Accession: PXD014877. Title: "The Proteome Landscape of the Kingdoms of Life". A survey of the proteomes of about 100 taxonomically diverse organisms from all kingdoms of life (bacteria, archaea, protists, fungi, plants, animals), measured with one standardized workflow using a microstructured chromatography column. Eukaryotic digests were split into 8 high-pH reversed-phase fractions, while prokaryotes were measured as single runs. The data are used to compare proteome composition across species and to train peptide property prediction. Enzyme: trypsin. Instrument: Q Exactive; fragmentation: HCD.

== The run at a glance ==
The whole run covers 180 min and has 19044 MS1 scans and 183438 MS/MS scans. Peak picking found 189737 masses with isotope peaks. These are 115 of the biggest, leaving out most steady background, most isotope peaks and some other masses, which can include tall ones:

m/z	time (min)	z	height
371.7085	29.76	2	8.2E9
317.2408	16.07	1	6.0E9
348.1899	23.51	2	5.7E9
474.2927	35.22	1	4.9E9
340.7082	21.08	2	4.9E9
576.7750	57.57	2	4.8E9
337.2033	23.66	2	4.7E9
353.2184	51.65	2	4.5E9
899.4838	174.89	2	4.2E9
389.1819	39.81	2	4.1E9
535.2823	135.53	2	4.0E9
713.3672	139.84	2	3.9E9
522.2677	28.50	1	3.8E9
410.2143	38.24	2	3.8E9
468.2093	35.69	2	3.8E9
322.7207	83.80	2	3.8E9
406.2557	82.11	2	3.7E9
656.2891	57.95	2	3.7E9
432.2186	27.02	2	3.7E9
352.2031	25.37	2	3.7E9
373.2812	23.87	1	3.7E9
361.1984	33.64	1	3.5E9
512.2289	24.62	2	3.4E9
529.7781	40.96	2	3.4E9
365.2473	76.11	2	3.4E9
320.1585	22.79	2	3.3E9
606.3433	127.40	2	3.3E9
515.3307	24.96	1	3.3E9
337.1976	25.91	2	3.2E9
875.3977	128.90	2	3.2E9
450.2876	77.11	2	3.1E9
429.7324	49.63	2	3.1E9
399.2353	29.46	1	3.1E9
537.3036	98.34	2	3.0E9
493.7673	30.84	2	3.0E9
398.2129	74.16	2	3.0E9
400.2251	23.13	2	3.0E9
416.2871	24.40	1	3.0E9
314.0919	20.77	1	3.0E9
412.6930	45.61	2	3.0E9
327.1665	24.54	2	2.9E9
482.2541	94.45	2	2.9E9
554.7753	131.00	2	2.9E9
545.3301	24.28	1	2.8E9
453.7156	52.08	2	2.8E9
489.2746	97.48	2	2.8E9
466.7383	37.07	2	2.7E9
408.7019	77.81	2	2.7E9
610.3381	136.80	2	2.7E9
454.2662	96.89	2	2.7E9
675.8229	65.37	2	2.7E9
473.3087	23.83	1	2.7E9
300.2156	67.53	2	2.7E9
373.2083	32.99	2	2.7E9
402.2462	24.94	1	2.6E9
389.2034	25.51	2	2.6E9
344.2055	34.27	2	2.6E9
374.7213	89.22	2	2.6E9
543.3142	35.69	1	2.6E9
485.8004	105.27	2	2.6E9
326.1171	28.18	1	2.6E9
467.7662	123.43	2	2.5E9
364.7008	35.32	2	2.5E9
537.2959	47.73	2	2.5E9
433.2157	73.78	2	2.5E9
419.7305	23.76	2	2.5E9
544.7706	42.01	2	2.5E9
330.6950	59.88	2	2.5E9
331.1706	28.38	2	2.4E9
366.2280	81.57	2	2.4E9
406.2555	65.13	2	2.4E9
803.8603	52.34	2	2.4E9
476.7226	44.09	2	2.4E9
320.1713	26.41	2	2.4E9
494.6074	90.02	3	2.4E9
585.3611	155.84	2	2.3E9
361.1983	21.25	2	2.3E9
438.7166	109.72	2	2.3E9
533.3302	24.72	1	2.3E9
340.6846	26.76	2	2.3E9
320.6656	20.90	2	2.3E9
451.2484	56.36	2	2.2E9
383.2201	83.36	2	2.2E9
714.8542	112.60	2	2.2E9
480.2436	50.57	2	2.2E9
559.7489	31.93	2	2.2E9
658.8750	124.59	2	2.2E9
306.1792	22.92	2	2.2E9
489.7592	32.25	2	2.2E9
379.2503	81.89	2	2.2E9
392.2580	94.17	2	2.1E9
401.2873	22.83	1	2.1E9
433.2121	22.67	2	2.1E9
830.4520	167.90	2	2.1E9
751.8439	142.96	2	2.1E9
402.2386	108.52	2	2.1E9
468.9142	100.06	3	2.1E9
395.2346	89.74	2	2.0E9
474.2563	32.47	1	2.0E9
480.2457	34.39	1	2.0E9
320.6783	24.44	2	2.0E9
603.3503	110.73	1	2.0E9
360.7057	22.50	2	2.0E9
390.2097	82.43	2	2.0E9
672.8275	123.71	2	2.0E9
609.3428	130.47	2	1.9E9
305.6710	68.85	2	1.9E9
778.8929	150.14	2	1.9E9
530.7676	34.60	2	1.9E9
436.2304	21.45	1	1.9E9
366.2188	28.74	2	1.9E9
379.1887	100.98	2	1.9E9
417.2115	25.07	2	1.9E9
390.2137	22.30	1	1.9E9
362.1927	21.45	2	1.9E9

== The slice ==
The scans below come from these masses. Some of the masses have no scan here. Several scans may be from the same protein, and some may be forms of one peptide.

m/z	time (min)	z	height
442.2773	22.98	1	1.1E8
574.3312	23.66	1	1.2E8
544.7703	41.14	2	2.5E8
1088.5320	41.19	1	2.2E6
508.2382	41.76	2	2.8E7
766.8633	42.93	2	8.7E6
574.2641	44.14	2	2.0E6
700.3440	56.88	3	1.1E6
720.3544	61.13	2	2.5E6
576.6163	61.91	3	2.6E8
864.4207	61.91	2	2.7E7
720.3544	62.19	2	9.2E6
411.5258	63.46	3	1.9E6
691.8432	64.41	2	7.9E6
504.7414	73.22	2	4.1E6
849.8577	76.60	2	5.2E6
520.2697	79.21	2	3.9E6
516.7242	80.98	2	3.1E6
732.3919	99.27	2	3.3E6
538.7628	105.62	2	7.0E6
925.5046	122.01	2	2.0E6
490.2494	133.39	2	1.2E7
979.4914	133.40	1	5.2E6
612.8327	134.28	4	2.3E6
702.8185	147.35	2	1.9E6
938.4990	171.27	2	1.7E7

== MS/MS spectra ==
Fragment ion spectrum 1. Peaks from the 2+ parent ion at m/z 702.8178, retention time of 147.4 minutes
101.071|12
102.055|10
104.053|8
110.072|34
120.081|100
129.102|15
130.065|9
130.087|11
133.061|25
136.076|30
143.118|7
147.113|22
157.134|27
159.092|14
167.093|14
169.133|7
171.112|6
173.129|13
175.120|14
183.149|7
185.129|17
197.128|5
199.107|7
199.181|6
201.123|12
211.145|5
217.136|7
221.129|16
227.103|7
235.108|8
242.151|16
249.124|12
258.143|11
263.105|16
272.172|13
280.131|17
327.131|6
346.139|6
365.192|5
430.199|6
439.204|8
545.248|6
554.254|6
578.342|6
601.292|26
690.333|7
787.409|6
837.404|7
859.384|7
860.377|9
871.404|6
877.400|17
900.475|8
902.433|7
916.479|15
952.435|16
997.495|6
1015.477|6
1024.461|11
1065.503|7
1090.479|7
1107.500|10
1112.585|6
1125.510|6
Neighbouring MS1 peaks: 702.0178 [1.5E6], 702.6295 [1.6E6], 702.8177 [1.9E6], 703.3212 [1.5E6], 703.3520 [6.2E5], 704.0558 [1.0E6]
Matches:
- QVHGGPWDFTFN [fair, 70%]
Ion assignments: 101.071 -> a1+, 110.072 -> imm. H, 120.081 -> imm. F, 133.061 -> y1+, 159.092 -> imm. W, 263.105 -> y2-NH3+, 280.131 -> y2+, 365.192 -> b3+, 430.199 -> b8-H2O++, 439.204 -> b8++, 554.254 -> b10-H2O++, 859.384 -> b8-H2O+, 860.377 -> b8-NH3+, 877.400 -> b8+, 1024.461 -> b9+, 1107.500 -> b10-H2O+, 1125.510 -> b10+

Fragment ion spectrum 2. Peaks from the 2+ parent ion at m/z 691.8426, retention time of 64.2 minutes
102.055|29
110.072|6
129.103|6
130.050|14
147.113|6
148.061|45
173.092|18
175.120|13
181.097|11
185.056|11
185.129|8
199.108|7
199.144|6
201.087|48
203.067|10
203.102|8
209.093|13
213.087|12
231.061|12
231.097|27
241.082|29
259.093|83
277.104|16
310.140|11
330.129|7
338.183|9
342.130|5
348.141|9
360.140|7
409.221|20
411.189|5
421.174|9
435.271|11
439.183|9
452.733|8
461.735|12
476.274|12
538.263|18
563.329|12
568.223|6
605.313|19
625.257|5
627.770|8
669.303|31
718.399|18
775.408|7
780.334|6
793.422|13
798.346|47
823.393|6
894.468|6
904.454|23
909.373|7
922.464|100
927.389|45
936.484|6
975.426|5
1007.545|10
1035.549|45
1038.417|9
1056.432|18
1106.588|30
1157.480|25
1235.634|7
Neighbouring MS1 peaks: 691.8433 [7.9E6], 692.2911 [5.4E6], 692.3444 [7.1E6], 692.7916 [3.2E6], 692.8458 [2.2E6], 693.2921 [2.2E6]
Matches:
- VVVHQETEIAEE [firm, 99%]
Ion assignments: 102.055 -> imm. E, 110.072 -> imm. H, 130.050 -> y1-H2O+, 148.061 -> y1+, 173.092 -> internal AE-CO, 185.129 -> internal IA, 199.144 -> b2+, 201.087 -> internal AE, 203.102 -> internal ET-CO, 213.087 -> internal ET-H2O, 231.097 -> internal ET, 259.093 -> y2-H2O+, 277.104 -> y2+, 330.129 -> y3-H2O+, 342.130 -> internal ETE-H2O, 348.141 -> y3+, 360.140 -> internal ETE, 435.271 -> b4+, 452.733 -> b8-H2O++, 461.735 -> b8++, 563.329 -> b5+, 775.408 -> b7-H2O+, 793.422 -> b7+, 894.468 -> a8+, 904.454 -> b8-H2O+, 922.464 -> b8+, 1035.549 -> b9+, 1106.588 -> b10+, 1235.634 -> b11+

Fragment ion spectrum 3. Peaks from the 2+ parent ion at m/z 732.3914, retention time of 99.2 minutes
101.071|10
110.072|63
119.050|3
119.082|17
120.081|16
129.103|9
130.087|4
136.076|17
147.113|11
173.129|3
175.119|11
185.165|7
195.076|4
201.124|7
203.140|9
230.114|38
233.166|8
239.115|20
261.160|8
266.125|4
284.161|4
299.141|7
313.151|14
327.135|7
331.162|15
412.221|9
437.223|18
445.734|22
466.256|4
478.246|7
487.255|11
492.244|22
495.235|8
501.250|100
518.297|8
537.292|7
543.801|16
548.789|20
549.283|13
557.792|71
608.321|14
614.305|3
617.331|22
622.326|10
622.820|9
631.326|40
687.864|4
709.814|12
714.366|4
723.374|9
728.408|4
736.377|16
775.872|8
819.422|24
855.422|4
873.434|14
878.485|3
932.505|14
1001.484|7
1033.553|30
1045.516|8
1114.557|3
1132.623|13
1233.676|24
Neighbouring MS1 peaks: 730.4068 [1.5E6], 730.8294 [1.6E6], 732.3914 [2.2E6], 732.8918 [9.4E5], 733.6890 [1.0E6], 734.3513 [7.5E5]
Matches:
- TQTVTISDVSNAVK at M+1 [firm, 99%]
Ion assignments: 101.071 -> imm. Q, 129.103 -> y1-H2O+, 130.087 -> y1-NH3+, 147.113 -> y1+, 230.114 -> b2+, 313.151 -> b3-H2O+, 331.162 -> b3+, 412.221 -> b4-H2O+, 518.297 -> y5+, 714.366 -> b7-NH3+, 723.374 -> p-NH3++, 819.422 -> y8+, 932.505 -> y9+, 1033.553 -> y10+, 1132.623 -> y11+, 1233.676 -> y12+

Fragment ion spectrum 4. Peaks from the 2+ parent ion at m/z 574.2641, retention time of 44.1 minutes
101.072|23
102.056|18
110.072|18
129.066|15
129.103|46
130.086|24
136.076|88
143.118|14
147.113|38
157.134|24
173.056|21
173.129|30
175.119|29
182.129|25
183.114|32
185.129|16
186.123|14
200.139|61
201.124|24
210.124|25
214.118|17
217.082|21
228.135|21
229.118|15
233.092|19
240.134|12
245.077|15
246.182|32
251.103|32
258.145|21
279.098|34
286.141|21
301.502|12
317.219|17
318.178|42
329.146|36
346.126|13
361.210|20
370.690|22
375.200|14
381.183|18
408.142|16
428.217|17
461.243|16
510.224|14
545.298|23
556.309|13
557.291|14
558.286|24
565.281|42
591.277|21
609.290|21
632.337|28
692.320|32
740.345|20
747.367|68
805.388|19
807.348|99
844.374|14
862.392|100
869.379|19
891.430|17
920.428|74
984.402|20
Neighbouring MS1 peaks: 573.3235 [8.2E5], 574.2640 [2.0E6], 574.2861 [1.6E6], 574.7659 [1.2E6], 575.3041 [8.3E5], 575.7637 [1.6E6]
Matches:
- DGLDN[Deamidated]SNIGNK [firm, 98%]
Ion assignments: 129.103 -> y1-H2O+, 130.086 -> y1-NH3+, 147.113 -> y1+, 173.056 -> b2+, 258.145 -> a3+, 286.141 -> b3+, 318.178 -> y3+, 632.337 -> y6+, 747.367 -> y7+, 844.374 -> y8-H2O+, 862.392 -> y8+, 984.402 -> b10-NH3+

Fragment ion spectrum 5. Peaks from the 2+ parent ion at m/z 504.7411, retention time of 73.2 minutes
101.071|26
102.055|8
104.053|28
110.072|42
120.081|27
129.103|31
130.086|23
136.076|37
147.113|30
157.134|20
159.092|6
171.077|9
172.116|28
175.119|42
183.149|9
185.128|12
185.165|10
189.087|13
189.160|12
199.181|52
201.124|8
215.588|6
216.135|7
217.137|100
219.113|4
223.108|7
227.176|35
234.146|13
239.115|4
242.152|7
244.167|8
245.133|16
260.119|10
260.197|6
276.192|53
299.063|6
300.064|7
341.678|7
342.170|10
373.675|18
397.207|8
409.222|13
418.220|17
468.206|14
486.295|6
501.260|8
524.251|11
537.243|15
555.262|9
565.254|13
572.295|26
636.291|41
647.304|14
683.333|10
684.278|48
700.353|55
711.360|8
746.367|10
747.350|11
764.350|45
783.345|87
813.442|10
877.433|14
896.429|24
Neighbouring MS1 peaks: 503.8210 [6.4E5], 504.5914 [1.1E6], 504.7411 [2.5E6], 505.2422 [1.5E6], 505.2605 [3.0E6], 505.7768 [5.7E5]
Matches:
- MLQAM[Oxidation]GWR [firm, 99%]
Ion assignments: 101.071 -> imm. Q, 104.053 -> imm. M, 159.092 -> imm. W, 175.119 -> y1+, 217.137 -> a2+, 245.133 -> b2+, 418.220 -> y3+, 501.260 -> y4-CH4SO+, 565.254 -> y4+, 572.295 -> y5-CH4SO+, 636.291 -> y5+, 700.353 -> y6-CH4SO+, 764.350 -> y6+, 877.433 -> y7+

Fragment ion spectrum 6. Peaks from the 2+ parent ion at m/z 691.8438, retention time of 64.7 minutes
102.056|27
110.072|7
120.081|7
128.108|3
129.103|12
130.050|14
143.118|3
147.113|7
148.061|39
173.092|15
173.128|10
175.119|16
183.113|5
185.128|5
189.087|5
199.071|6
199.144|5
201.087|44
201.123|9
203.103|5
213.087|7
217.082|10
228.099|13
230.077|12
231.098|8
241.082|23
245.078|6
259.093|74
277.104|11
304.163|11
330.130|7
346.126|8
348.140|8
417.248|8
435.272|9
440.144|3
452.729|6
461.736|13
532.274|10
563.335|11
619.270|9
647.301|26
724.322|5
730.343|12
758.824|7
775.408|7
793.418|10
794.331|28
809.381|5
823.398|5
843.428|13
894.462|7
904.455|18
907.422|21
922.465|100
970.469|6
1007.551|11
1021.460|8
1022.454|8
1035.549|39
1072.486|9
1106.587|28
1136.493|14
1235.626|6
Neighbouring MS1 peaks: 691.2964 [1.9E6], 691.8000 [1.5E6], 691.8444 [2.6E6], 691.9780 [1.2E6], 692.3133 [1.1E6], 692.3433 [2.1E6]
Same precursor as scan 2. The peaks in common include scan 2's b8+, b8++, b9+, b10+, b11+, y1+, y2+ and y3+.
Matches:
- VVVHQETEIAEE [firm, 99%]
Ion assignments: 102.056 -> imm. E, 110.072 -> imm. H, 130.050 -> y1-H2O+, 148.061 -> y1+, 173.092 -> internal AE-CO, 185.128 -> internal IA, 199.144 -> b2+, 201.087 -> internal AE, 203.103 -> internal ET-CO, 213.087 -> internal ET-H2O, 231.098 -> internal ET, 259.093 -> y2-H2O+, 277.104 -> y2+, 330.130 -> y3-H2O+, 348.140 -> y3+, 435.272 -> b4+, 452.729 -> b8-H2O++, 461.736 -> b8++, 563.335 -> b5+, 775.408 -> b7-H2O+, 793.418 -> b7+, 904.455 -> b8-H2O+, 922.465 -> b8+, 1007.551 -> a9+, 1035.549 -> b9+, 1106.587 -> b10+, 1235.626 -> b11+

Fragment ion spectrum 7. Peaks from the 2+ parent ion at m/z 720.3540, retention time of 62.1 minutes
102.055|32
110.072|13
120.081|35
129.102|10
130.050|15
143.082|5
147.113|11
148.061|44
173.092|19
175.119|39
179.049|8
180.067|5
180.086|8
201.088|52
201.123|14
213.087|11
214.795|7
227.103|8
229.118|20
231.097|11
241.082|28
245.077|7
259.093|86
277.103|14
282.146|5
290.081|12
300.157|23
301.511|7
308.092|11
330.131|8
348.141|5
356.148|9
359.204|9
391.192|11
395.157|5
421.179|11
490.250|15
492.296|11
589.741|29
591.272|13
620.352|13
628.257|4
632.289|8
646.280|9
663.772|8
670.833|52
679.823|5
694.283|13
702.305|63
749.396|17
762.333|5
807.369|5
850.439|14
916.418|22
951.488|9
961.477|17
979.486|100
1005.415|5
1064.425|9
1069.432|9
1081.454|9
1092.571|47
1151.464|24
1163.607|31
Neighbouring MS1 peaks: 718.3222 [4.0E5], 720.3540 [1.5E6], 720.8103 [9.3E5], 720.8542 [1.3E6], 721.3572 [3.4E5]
Relative to scan 6, this peptide measures about 57.02 Da heavier. Recurring here: scan 6's y1+, y2+ and y3+. Shifted by that mass, divided by the ion's charge: scan 6's b4+ to 492.296, b5+ to 620.352, b7+ to 850.439, b8+ to 979.486, b8++ to 490.250.
Matches:
- VVVH[Carbamidomethyl]QETEIAEE [fair, 70%]
Ion assignments: 102.055 -> imm. E, 110.072 -> imm. H, 130.050 -> y1-H2O+, 148.061 -> y1+, 173.092 -> internal AE-CO, 201.088 -> internal AE, 213.087 -> internal ET-H2O, 231.097 -> internal ET, 259.093 -> y2-H2O+, 277.103 -> y2+, 330.131 -> y3-H2O+, 348.141 -> y3+, 490.250 -> b8++, 492.296 -> b4+, 620.352 -> b5+, 749.396 -> b6+, 850.439 -> b7+, 951.488 -> a8+, 961.477 -> b8-H2O+, 979.486 -> b8+, 1092.571 -> b9+, 1163.607 -> b10+

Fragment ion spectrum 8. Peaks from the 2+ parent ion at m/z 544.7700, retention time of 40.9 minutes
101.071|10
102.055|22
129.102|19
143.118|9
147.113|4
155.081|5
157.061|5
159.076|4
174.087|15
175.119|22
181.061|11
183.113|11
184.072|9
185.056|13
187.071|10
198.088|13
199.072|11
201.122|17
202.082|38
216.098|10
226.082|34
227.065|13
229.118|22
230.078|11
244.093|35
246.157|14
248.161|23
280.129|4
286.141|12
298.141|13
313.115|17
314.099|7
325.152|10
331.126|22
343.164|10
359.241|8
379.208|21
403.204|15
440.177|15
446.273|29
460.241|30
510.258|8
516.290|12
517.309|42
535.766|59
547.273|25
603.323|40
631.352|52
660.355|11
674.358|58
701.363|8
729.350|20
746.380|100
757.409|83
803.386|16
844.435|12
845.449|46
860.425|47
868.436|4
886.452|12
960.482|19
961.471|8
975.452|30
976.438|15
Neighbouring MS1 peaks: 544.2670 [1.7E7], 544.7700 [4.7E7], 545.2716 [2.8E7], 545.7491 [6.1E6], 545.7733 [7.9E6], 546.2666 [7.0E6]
Matches:
- NSEPLSPDTK at M+1 [firm, 99%]
Ion assignments: 102.055 -> imm. E, 129.102 -> y1-H2O+, 147.113 -> y1+, 174.087 -> a2+, 184.072 -> b2-H2O+, 185.056 -> b2-NH3+, 202.082 -> b2+, 248.161 -> y2+, 313.115 -> b3-H2O+, 314.099 -> b3-NH3+, 331.126 -> b3+, 379.208 -> y7++, 460.241 -> y4+, 510.258 -> internal PLSPD, 547.273 -> y5+, 660.355 -> y6+, 757.409 -> y7+, 868.436 -> y8-H2O+, 886.452 -> y8+
Further peaks fit a co-eluting peptide: QDVDNASLAR, charge 2, m/z 544.77; its peaks: 175.119 -> y1+, 244.093 -> b2+, 246.157 -> y2+, 343.164 -> b3+, 359.241 -> y3+, 446.273 -> y4+, 517.309 -> y5+, 631.352 -> y6+, 746.380 -> y7+, 845.449 -> y8+

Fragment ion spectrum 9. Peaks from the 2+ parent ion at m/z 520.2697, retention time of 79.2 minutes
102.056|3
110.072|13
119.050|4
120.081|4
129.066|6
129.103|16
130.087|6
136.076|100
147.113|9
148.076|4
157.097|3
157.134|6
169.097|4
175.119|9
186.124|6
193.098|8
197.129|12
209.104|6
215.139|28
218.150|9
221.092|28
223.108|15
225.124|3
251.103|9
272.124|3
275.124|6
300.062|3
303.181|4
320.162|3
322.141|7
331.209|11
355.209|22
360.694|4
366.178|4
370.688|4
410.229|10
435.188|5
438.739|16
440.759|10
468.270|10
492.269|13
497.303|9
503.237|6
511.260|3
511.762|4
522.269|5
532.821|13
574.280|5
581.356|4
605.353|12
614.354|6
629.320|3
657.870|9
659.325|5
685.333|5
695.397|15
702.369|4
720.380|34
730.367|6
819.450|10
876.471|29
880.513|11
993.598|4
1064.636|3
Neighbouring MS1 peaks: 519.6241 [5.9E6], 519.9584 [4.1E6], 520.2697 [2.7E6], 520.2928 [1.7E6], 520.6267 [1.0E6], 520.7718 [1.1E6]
Matches:
- YGVDLHHAK [firm, 99%]
Ion assignments: 110.072 -> imm. H, 129.103 -> y1-H2O+, 130.087 -> y1-NH3+, 136.076 -> imm. Y, 147.113 -> y1+, 157.097 -> internal GV, 193.098 -> a2+, 209.104 -> internal HA, 218.150 -> y2+, 221.092 -> b2+, 272.124 -> internal GVD, 275.124 -> internal HH, 303.181 -> y5++, 320.162 -> b3+, 355.209 -> y3+, 360.694 -> y6++, 366.178 -> internal DLH, 410.229 -> y7++, 435.188 -> b4+, 438.739 -> y8++, 492.269 -> y4+, 503.237 -> internal DLHH, 511.260 -> p-H2O++, 511.762 -> p-NH3++, 605.353 -> y5+, 685.333 -> b6+, 702.369 -> y6-H2O+, 720.380 -> y6+, 819.450 -> y7+, 876.471 -> y8+

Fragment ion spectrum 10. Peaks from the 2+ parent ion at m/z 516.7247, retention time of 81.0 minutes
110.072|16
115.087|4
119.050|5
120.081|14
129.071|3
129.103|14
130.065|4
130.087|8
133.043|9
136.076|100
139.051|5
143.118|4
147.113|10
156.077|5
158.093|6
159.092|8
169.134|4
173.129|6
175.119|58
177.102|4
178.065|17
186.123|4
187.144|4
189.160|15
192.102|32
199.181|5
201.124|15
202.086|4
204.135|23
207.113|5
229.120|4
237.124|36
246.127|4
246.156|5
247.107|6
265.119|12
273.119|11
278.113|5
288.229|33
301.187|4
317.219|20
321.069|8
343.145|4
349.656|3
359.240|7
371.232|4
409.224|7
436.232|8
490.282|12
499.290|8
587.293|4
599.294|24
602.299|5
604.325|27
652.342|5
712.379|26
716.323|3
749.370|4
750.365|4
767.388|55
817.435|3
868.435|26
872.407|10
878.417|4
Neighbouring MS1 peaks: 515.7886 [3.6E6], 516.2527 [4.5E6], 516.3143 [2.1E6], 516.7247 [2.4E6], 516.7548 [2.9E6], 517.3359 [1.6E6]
Matches:
- C[Carbamidomethyl]C[Carbamidomethyl]LYNFR [firm, 99%]
Ion assignments: 120.081 -> imm. F, 133.043 -> a1+, 136.076 -> imm. Y, 158.093 -> y1-NH3+, 175.119 -> y1+, 321.069 -> b2+, 436.232 -> y3+, 599.294 -> y4+, 712.379 -> y5+, 872.407 -> y6+
Further peaks fit a co-eluting peptide: YTYNMLAR, charge 2, m/z 516.25; its peaks: 246.156 -> y2+, 265.119 -> b2+, 359.240 -> y3+, 490.282 -> y4+, 604.325 -> y5+, 767.388 -> y6+, 868.435 -> y7+

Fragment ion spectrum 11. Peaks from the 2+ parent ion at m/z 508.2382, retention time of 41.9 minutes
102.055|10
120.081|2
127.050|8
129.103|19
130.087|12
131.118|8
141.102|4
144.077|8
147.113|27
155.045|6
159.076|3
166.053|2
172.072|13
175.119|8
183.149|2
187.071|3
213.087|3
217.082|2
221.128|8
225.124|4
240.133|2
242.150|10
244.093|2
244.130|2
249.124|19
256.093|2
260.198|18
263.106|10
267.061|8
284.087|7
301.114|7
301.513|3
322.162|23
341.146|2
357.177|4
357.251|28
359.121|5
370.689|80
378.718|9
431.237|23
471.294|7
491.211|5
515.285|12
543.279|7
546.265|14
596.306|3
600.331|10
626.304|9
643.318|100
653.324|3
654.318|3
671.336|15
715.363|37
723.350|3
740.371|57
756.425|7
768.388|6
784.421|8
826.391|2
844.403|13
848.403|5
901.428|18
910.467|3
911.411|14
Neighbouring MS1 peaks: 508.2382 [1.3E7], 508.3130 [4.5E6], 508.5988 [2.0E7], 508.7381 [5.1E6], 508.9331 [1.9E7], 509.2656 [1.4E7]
Matches:
- NGEDENPLK [firm, 99%]
Ion assignments: 102.055 -> imm. E, 129.103 -> y1-H2O+, 130.087 -> y1-NH3+, 144.077 -> a2+, 147.113 -> y1+, 155.045 -> b2-NH3+, 172.072 -> b2+, 260.198 -> y2+, 284.087 -> b3-NH3+, 301.114 -> b3+, 341.146 -> internal ENP, 357.251 -> y3+, 359.121 -> internal DEN, 471.294 -> y4+, 600.331 -> y5+, 715.363 -> y6+, 826.391 -> y7-H2O+, 844.403 -> y7+, 901.428 -> y8+

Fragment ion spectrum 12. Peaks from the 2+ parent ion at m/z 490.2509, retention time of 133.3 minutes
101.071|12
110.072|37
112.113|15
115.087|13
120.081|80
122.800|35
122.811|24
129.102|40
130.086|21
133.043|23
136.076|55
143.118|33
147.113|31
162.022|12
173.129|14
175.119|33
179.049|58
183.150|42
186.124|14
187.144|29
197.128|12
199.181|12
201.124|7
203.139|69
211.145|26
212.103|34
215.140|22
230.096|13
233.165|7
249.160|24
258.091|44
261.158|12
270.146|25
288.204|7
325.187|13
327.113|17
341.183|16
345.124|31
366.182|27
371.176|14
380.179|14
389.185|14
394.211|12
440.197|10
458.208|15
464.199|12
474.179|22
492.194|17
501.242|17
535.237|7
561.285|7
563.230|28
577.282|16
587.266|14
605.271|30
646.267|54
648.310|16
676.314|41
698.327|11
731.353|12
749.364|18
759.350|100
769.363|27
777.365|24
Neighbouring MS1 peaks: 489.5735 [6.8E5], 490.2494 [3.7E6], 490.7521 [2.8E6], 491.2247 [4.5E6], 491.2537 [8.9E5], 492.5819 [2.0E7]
Matches:
- LPC[Carbamidomethyl]SFATLA [firm, 99%]
Ion assignments: 120.081 -> imm. F, 133.043 -> imm. C(cam), 183.150 -> a2+, 203.139 -> y2+, 211.145 -> b2+, 327.113 -> internal PC[Carbamidomethyl]S-H2O, 345.124 -> internal PC[Carbamidomethyl]S, 371.176 -> b3+, 440.197 -> b4-H2O+, 458.208 -> b4+, 492.194 -> internal PC[Carbamidomethyl]SF, 563.230 -> internal PC[Carbamidomethyl]SFA, 577.282 -> a5+, 587.266 -> b5-H2O+, 605.271 -> b5+, 676.314 -> b6+, 749.364 -> a7+, 759.350 -> b7-H2O+, 769.363 -> y7+, 777.365 -> b7+

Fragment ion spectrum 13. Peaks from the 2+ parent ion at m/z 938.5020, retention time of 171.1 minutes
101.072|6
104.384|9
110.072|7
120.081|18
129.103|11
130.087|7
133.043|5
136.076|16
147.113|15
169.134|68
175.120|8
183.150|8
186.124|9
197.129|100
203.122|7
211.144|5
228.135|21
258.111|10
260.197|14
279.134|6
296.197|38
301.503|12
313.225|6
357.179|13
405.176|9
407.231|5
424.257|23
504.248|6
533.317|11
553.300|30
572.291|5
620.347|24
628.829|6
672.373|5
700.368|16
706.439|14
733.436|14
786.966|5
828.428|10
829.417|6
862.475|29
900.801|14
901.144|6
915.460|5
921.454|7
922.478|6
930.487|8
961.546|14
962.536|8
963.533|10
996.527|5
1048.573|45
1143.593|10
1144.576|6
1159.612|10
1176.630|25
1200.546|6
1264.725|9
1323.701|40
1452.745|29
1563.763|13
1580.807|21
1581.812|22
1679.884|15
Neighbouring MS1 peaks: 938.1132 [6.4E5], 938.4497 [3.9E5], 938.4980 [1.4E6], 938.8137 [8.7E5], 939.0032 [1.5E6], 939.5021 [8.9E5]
Matches:
- PVVQEFQSVELSC[Carbamidomethyl]IIK [firm, 99%]
Ion assignments: 101.072 -> imm. Q, 120.081 -> imm. F, 129.103 -> y1-H2O+, 130.087 -> y1-NH3+, 133.043 -> imm. C(cam), 147.113 -> y1+, 169.134 -> a2+, 197.129 -> b2+, 228.135 -> internal VQ, 258.111 -> internal QE, 260.197 -> y2+, 296.197 -> b3+, 357.179 -> internal VQE, 405.176 -> internal QEF, 407.231 -> b4-NH3+, 424.257 -> b4+, 504.248 -> internal VQEF, 533.317 -> y4+, 553.300 -> b5+, 620.347 -> y5+, 672.373 -> a6+, 700.368 -> b6+, 733.436 -> y6+, 828.428 -> b7+, 862.475 -> y7+, 915.460 -> b8+, 961.546 -> y8+, 996.527 -> b9-H2O+, 1048.573 -> y9+, 1159.612 -> y10-NH3+, 1176.630 -> y10+, 1323.701 -> y11+, 1452.745 -> y12+, 1563.763 -> y13-NH3+, 1580.807 -> y13+, 1581.812 -> y13+ isotope, 1679.884 -> y14+

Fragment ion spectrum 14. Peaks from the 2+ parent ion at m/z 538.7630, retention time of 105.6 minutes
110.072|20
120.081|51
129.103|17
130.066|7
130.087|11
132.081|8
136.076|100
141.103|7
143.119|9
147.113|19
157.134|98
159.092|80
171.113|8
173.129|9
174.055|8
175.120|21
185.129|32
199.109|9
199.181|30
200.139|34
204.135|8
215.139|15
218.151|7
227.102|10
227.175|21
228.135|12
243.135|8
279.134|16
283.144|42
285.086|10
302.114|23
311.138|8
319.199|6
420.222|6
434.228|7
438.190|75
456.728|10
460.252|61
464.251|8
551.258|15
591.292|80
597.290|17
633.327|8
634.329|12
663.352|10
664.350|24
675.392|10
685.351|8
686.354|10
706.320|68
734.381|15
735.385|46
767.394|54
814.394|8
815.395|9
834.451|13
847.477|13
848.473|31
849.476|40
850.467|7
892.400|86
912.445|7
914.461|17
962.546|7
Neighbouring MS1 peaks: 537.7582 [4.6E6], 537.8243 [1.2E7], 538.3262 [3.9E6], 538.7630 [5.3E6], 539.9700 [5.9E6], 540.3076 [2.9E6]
Matches:
- AIWDMPTSR [firm, 99%]
Ion assignments: 157.134 -> a2+, 159.092 -> imm. W, 175.120 -> y1+, 185.129 -> b2+, 438.190 -> y7-NH3++, 460.252 -> y4+, 591.292 -> y5+, 706.320 -> y6+, 892.400 -> y7+

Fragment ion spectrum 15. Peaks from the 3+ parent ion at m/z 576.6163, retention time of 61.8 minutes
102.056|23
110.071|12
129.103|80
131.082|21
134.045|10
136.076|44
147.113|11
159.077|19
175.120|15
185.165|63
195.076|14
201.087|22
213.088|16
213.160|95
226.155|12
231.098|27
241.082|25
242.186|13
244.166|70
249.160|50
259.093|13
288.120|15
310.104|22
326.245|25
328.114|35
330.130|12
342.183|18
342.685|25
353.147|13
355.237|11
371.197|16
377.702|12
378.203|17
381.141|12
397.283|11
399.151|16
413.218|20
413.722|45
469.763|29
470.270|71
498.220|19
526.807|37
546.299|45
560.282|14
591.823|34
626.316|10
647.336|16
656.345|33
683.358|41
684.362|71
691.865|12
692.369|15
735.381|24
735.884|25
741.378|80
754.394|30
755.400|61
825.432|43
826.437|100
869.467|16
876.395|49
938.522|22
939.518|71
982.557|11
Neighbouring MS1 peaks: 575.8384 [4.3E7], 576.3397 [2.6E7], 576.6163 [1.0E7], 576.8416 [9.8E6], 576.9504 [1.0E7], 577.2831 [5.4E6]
Matches:
- EESAEAELKPEAAEPK [firm, 99%]
Ion assignments: 102.056 -> a1+, 129.103 -> y1-H2O+, 147.113 -> y1+, 226.155 -> y2-H2O+, 231.098 -> a2+, 241.082 -> b2-H2O+, 244.166 -> y2+, 259.093 -> b2+, 288.120 -> internal ESA, 328.114 -> b3-H2O+, 330.130 -> internal EAE, 371.197 -> y7++, 399.151 -> b4-H2O+, 498.220 -> internal PEAAE, 591.823 -> y11++, 626.316 -> y6-H2O+, 647.336 -> y12-H2O++, 656.345 -> y12++, 691.865 -> y13++, 692.369 -> y13++ isotope, 735.381 -> y14++, 735.884 -> y14++ isotope, 741.378 -> y7+, 869.467 -> y8+, 982.557 -> y9+
Further peaks fit a co-eluting peptide: VLIAAHGNSLR, charge 2, m/z 575.84; its peaks: 175.120 -> y1+, 213.160 -> b2+, 326.245 -> b3+, 397.283 -> b4+, 546.299 -> y5+, 683.358 -> y6+, 754.394 -> y7+, 825.432 -> y8+, 938.522 -> y9+

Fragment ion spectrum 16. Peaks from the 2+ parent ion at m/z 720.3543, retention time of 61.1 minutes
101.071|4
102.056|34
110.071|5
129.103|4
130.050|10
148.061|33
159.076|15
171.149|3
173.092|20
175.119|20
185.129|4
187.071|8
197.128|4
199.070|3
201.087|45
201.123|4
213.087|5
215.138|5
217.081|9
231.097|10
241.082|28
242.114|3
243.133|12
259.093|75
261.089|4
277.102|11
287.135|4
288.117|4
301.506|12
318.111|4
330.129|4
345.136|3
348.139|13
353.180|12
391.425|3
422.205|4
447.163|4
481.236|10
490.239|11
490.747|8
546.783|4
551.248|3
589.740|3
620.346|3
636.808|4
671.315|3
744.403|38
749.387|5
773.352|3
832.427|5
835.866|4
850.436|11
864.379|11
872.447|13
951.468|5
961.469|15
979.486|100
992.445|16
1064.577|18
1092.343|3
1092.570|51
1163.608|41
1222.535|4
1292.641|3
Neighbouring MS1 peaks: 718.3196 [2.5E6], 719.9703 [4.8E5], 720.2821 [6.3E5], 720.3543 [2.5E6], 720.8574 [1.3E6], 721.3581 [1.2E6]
Relative to scan 6, this peptide measures about 57.02 Da heavier. Shared peaks include scan 6's y1+, y2+ and y3+. Shifted by that mass, divided by the ion's charge: scan 6's b5+ to 620.346, b7+ to 850.436, b8+ to 979.486, b8++ to 490.239, b9+ to 1092.570.
Matches:
- VVVH[Carbamidomethyl]QETEIAEE [fair, 70%]
Ion assignments: 101.071 -> imm. Q, 102.056 -> imm. E, 110.071 -> imm. H, 130.050 -> y1-H2O+, 148.061 -> y1+, 171.149 -> a2+, 173.092 -> internal AE-CO, 185.129 -> internal IA, 201.087 -> internal AE, 213.087 -> internal ET-H2O, 215.138 -> internal EI-CO, 231.097 -> internal ET, 243.133 -> internal EI, 259.093 -> y2-H2O+, 277.102 -> y2+, 330.129 -> y3-H2O+, 348.139 -> y3+, 481.236 -> b8-H2O++, 490.239 -> b8++, 546.783 -> b9++, 620.346 -> b5+, 749.387 -> b6+, 832.427 -> b7-H2O+, 850.436 -> b7+, 961.469 -> b8-H2O+, 979.486 -> b8+, 1092.570 -> b9+, 1163.608 -> b10+, 1292.641 -> b11+

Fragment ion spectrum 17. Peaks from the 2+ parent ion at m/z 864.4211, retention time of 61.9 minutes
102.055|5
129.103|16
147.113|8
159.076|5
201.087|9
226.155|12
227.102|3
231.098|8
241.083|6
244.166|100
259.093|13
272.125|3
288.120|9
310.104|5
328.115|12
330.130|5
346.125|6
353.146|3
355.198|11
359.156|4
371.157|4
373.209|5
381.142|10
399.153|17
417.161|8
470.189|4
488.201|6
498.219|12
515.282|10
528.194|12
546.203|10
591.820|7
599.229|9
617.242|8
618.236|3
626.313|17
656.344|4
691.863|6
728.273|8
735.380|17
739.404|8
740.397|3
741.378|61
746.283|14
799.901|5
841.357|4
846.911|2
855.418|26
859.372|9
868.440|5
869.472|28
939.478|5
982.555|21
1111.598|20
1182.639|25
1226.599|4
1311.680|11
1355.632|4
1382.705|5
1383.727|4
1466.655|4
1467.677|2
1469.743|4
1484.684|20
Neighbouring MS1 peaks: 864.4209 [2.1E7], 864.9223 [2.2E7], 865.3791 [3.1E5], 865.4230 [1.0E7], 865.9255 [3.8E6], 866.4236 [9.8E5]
The same neutral mass as scan 15, at another charge and at about the same time. Shared peaks include that scan's y2+, y7+, y8+, y9+, y11++, y12++, y13++ and y14++.
Matches:
- EESAEAELKPEAAEPK [firm, 99%]
Ion assignments: 102.055 -> a1+, 129.103 -> y1-H2O+, 147.113 -> y1+, 159.076 -> internal SA, 201.087 -> internal AE, 226.155 -> y2-H2O+, 227.102 -> internal PE, 231.098 -> a2+, 241.083 -> b2-H2O+, 244.166 -> y2+, 259.093 -> b2+, 272.125 -> internal AEA, 288.120 -> internal ESA, 328.115 -> b3-H2O+, 330.130 -> internal EAE, 346.125 -> b3+, 355.198 -> y3-H2O+, 359.156 -> internal SAEA, 373.209 -> y3+, 399.153 -> b4-H2O+, 417.161 -> b4+, 498.219 -> internal PEAAE, 515.282 -> y5+, 528.194 -> b5-H2O+, 546.203 -> b5+, 591.820 -> y11++, 599.229 -> b6-H2O+, 617.242 -> b6+, 626.313 -> y6-H2O+, 656.344 -> y12++, 691.863 -> y13++, 728.273 -> b7-H2O+, 735.380 -> y14++, 741.378 -> y7+, 746.283 -> b7+, 799.901 -> y15++, 841.357 -> b8-H2O+, 855.418 -> p-H2O++, 859.372 -> b8+, 869.472 -> y8+, 982.555 -> y9+, 1111.598 -> y10+, 1182.639 -> y11+, 1311.680 -> y12+, 1355.632 -> b13+, 1382.705 -> y13+, 1466.655 -> b14-H2O+, 1469.743 -> y14+, 1484.684 -> b14+

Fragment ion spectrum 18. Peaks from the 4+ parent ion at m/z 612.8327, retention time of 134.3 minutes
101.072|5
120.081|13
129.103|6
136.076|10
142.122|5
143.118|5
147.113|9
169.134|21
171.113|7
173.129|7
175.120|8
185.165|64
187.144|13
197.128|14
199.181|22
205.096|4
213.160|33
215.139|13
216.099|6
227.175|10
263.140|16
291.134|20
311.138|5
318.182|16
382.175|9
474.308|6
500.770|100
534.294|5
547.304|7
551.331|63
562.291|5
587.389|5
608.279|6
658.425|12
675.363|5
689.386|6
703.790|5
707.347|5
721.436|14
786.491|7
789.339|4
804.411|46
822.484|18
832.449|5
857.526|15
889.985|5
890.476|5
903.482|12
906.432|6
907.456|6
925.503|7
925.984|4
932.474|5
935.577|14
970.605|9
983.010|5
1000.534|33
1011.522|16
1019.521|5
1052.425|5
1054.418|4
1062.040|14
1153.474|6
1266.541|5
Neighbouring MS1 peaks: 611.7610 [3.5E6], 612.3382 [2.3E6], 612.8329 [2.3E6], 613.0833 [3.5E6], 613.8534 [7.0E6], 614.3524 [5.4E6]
Matches:
- IVITGDADVDHDQVLAQAIK[Carbamidomethyl]AAK [fair, 70%]
Ion assignments: 101.072 -> imm. Q, 129.103 -> y1-H2O+, 147.113 -> y1+, 185.165 -> a2+, 213.160 -> b2+, 474.308 -> y4+, 587.389 -> y5+, 658.425 -> y6+, 786.491 -> y7+, 832.449 -> y15++, 857.526 -> y8+, 889.985 -> y16++, 925.503 -> y17++, 970.605 -> y9+, 983.010 -> y18++, 1011.522 -> y19++, 1062.040 -> y20++

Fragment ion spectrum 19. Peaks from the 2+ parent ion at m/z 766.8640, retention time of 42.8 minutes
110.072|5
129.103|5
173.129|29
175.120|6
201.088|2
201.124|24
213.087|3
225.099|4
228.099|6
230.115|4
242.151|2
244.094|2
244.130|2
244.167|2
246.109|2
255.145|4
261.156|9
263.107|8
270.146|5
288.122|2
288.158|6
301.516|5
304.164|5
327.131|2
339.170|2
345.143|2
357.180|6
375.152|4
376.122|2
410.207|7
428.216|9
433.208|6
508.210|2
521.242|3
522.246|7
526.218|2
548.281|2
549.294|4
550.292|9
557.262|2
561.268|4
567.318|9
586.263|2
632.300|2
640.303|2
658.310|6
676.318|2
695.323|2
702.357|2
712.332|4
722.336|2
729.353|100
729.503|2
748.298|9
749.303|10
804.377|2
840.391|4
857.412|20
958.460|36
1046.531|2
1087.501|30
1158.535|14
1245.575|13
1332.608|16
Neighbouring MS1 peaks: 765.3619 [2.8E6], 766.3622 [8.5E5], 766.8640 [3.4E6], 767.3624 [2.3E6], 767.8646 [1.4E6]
Matches:
- SLSSAETQPAQEER [firm, 99%]
Ion assignments: 173.129 -> a2+, 175.120 -> y1+, 201.088 -> internal AE, 201.124 -> b2+, 228.099 -> internal SSA-H2O, 230.115 -> internal TQ, 246.109 -> internal SSA, 270.146 -> b3-H2O+, 288.122 -> internal SAE, 288.158 -> b3+, 304.164 -> y2+, 357.180 -> b4-H2O+, 375.152 -> internal SSAE, 428.216 -> b5-H2O+, 433.208 -> y3+, 557.262 -> b6-H2O+, 561.268 -> y4+, 632.300 -> y5+, 658.310 -> b7-H2O+, 676.318 -> b7+, 712.332 -> y6-NH3+, 729.353 -> y6+, 804.377 -> b8+, 840.391 -> y7-NH3+, 857.412 -> y7+, 958.460 -> y8+, 1087.501 -> y9+, 1158.535 -> y10+, 1245.575 -> y11+, 1332.608 -> y12+

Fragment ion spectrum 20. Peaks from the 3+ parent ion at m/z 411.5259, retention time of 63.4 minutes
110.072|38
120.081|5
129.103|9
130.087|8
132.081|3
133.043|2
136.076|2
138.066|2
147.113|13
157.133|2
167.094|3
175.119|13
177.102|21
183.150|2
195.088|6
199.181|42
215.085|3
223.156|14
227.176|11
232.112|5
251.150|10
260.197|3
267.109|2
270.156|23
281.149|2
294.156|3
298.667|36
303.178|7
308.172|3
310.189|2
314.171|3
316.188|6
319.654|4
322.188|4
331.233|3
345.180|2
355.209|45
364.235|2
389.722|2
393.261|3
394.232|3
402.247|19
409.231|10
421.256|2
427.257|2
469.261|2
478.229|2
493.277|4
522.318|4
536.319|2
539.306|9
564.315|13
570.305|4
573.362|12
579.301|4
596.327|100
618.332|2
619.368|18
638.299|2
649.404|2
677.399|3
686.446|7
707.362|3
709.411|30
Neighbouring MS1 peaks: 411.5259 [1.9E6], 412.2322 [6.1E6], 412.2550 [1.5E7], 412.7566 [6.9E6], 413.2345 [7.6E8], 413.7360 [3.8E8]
Matches:
- C[Carbamidomethyl]VEHHTFFR [tentative, 60%]
Ion assignments: 110.072 -> imm. H, 120.081 -> imm. F, 133.043 -> a1+, 175.119 -> y1+, 232.112 -> a2+, 322.188 -> y2+, 345.180 -> y5-H2O++, 469.261 -> y3+, 478.229 -> y7-H2O++, 570.305 -> y4+, 707.362 -> y5+

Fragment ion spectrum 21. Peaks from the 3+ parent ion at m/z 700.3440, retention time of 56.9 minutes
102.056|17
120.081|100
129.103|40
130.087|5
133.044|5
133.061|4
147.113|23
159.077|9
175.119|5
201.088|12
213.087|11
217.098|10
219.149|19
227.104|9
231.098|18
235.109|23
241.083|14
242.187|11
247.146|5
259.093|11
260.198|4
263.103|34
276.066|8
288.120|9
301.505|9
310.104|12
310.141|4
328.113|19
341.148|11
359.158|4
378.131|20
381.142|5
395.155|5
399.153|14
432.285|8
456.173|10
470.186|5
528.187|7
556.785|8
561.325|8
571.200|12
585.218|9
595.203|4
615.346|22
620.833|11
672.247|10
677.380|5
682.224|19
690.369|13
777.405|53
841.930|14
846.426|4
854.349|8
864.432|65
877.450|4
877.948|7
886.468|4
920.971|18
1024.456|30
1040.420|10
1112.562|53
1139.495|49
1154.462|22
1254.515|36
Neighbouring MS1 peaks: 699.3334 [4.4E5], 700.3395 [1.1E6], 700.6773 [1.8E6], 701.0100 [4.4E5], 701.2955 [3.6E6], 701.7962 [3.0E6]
Relative to scan 17, the neutral mass is about 371.18 Da heavier. Shared peaks include scan 17's b2+ and y1+. Moved by the same mass, divided by the ion's charge: scan 17's y2+ to 615.346 (y5+ here), y5+ to 886.468 (y8+ here), y7+ to 1112.562 (y10+ here), y11++ to 777.405 (y14++ here), y12++ to 841.930 (y15++ here).
Matches:
- EESAEAELKPEAAEPK[Carbamidomethyl]ADK [fair, 70%]
Ion assignments: 102.056 -> a1+, 129.103 -> y1-H2O+, 130.087 -> y1-NH3+, 147.113 -> y1+, 231.098 -> a2+, 241.083 -> b2-H2O+, 259.093 -> b2+, 288.120 -> internal ESA, 328.113 -> b3-H2O+, 359.158 -> internal SAEA, 399.153 -> b4-H2O+, 528.187 -> b5-H2O+, 556.785 -> y10++, 615.346 -> y5+, 620.833 -> y11++, 677.380 -> y12++, 777.405 -> y14++, 841.930 -> y15++, 877.450 -> y16++, 877.948 -> y16++ isotope, 886.468 -> y8+, 920.971 -> y17++, 1112.562 -> y10+

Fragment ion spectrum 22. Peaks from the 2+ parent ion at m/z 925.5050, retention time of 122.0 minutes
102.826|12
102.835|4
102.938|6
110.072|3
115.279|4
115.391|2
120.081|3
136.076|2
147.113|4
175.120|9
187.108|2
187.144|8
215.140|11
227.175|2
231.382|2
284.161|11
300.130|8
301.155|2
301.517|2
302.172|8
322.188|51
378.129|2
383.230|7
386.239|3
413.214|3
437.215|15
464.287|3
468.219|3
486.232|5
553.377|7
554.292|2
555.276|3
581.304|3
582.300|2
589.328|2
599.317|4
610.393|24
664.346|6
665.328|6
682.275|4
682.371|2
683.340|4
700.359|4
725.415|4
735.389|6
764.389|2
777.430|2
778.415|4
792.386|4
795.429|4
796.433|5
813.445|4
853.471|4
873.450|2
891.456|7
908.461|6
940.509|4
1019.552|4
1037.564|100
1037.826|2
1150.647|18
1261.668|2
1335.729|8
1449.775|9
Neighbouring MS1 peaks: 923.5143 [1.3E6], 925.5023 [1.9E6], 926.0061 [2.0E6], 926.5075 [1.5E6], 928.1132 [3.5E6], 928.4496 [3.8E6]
Matches:
- TLSVNGQIPSGADGPPLVK [firm, 99%]
Ion assignments: 147.113 -> y1+, 187.108 -> internal SV, 187.144 -> a2+, 215.140 -> b2+, 284.161 -> b3-H2O+, 300.130 -> internal NGQ, 302.172 -> b3+, 383.230 -> b4-H2O+, 413.214 -> internal NGQI, 553.377 -> y5+, 554.292 -> b6-H2O+, 555.276 -> b6-NH3+, 610.393 -> y6+, 683.340 -> b7-NH3+, 700.359 -> b7+, 725.415 -> y7+, 795.429 -> b8-H2O+, 796.433 -> b8-NH3+, 813.445 -> b8+, 853.471 -> y9+, 940.509 -> y10+, 1019.552 -> y11-H2O+, 1037.564 -> y11+, 1150.647 -> y12+, 1261.668 -> y13-NH3+, 1335.729 -> y14+, 1449.775 -> y15+

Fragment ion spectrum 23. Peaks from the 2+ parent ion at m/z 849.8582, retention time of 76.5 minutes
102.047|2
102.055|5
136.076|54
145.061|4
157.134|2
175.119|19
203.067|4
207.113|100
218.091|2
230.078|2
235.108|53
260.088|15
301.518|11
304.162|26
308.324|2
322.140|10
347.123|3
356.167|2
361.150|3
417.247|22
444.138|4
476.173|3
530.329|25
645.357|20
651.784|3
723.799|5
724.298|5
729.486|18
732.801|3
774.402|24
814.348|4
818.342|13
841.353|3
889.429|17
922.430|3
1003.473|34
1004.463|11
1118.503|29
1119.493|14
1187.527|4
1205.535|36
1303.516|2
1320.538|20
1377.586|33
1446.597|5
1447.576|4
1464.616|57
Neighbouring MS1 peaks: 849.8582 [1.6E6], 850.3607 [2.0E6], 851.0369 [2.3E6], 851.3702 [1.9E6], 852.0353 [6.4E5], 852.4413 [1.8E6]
Matches:
- AYSGDSDNDEDLLER [firm, 99%]
Ion assignments: 102.055 -> imm. E, 136.076 -> imm. Y, 145.061 -> internal SG, 175.119 -> y1+, 203.067 -> internal DS, 207.113 -> a2+, 230.078 -> internal DN, 235.108 -> b2+, 260.088 -> internal SGD, 304.162 -> y2+, 322.140 -> b3+, 347.123 -> internal SGDS, 361.150 -> b4-H2O+, 417.247 -> y3+, 476.173 -> b5-H2O+, 530.329 -> y4+, 645.357 -> y5+, 651.784 -> y11-H2O++, 723.799 -> y13-H2O++, 724.298 -> y13-NH3++, 732.801 -> y13++, 774.402 -> y6+, 814.348 -> y14++, 841.353 -> p-NH3++, 889.429 -> y7+, 1003.473 -> y8+, 1118.503 -> y9+, 1187.527 -> y10-H2O+, 1205.535 -> y10+, 1303.516 -> y11-NH3+, 1320.538 -> y11+, 1377.586 -> y12+, 1446.597 -> y13-H2O+, 1447.576 -> y13-NH3+, 1464.616 -> y13+

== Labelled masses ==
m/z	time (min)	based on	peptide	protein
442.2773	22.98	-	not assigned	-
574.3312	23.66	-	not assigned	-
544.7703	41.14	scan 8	NSEPLSPDTK at M+1	JAM3
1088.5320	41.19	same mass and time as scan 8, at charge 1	NSEPLSPDTK at M+1	JAM3
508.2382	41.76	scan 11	NGEDENPLK	RBM10
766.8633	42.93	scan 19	SLSSAETQPAQEER	EPB41
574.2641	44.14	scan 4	DGLDN[Deamidated]SNIGNK	RBM10
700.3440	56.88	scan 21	EESAEAELKPEAAEPK[Carbamidomethyl]ADK (uncertain)	EPB41, if the peptide is right
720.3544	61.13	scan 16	VVVH[Carbamidomethyl]QETEIAEE (uncertain)	EPB41, if the peptide is right
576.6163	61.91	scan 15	EESAEAELKPEAAEPK	EPB41
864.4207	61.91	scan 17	EESAEAELKPEAAEPK	EPB41
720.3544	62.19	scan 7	VVVH[Carbamidomethyl]QETEIAEE (uncertain)	EPB41, if the peptide is right
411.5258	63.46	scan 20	C[Carbamidomethyl]VEHHTFFR (uncertain)	EPB41 (or a close relative), if the peptide is right
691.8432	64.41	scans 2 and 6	VVVHQETEIAEE	EPB41
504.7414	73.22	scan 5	MLQAM[Oxidation]GWR	RBM10
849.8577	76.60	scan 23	AYSGDSDNDEDLLER	RBM10
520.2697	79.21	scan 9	YGVDLHHAK	EPB41 (or a close relative)
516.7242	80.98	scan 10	C[Carbamidomethyl]C[Carbamidomethyl]LYNFR	RBM10
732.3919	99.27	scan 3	TQTVTISDVSNAVK at M+1	EPB41
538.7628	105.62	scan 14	AIWDMPTSR	EPB41
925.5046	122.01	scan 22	TLSVNGQIPSGADGPPLVK	EPB41
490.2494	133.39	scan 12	LPC[Carbamidomethyl]SFATLA	EPB41
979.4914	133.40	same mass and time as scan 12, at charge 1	LPC[Carbamidomethyl]SFATLA	EPB41
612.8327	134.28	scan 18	IVITGDADVDHDQVLAQAIK[Carbamidomethyl]AAK (uncertain)	EPB41, if the peptide is right
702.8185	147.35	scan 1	QVHGGPWDFTFN (uncertain)	EPB41, if the peptide is right
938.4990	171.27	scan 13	PVVQEFQSVELSC[Carbamidomethyl]IIK	JAM3

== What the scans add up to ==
- Scans 2, 3, 6, 9, 12, 14, 15, 17, 19 and 22: 8 peptides of Protein 4.1 (EPB41, A0A8V0YN42). These scans cover residues 138-151, 172-187, 249-257, 313-321, 391-399, 798-830 and 936-947 of its 947 residues. 1 of the peptides could also come from a close relative. Scans 1, 7, 16, 18, 20 and 21 may belong here too.
- Scans 4, 5, 10, 11 and 23: 5 peptides of RNA binding motif protein 10 (RBM10, A0A1D5PQ66). These scans cover residues 288-294, 701-709, 715-729 and 835-853 of its 911 residues.
- Scans 8 and 13: 2 peptides of Junctional adhesion molecule 3 (JAM3, A0A8V1A715). These scans cover residues 151-166 and 286-295 of its 420 residues.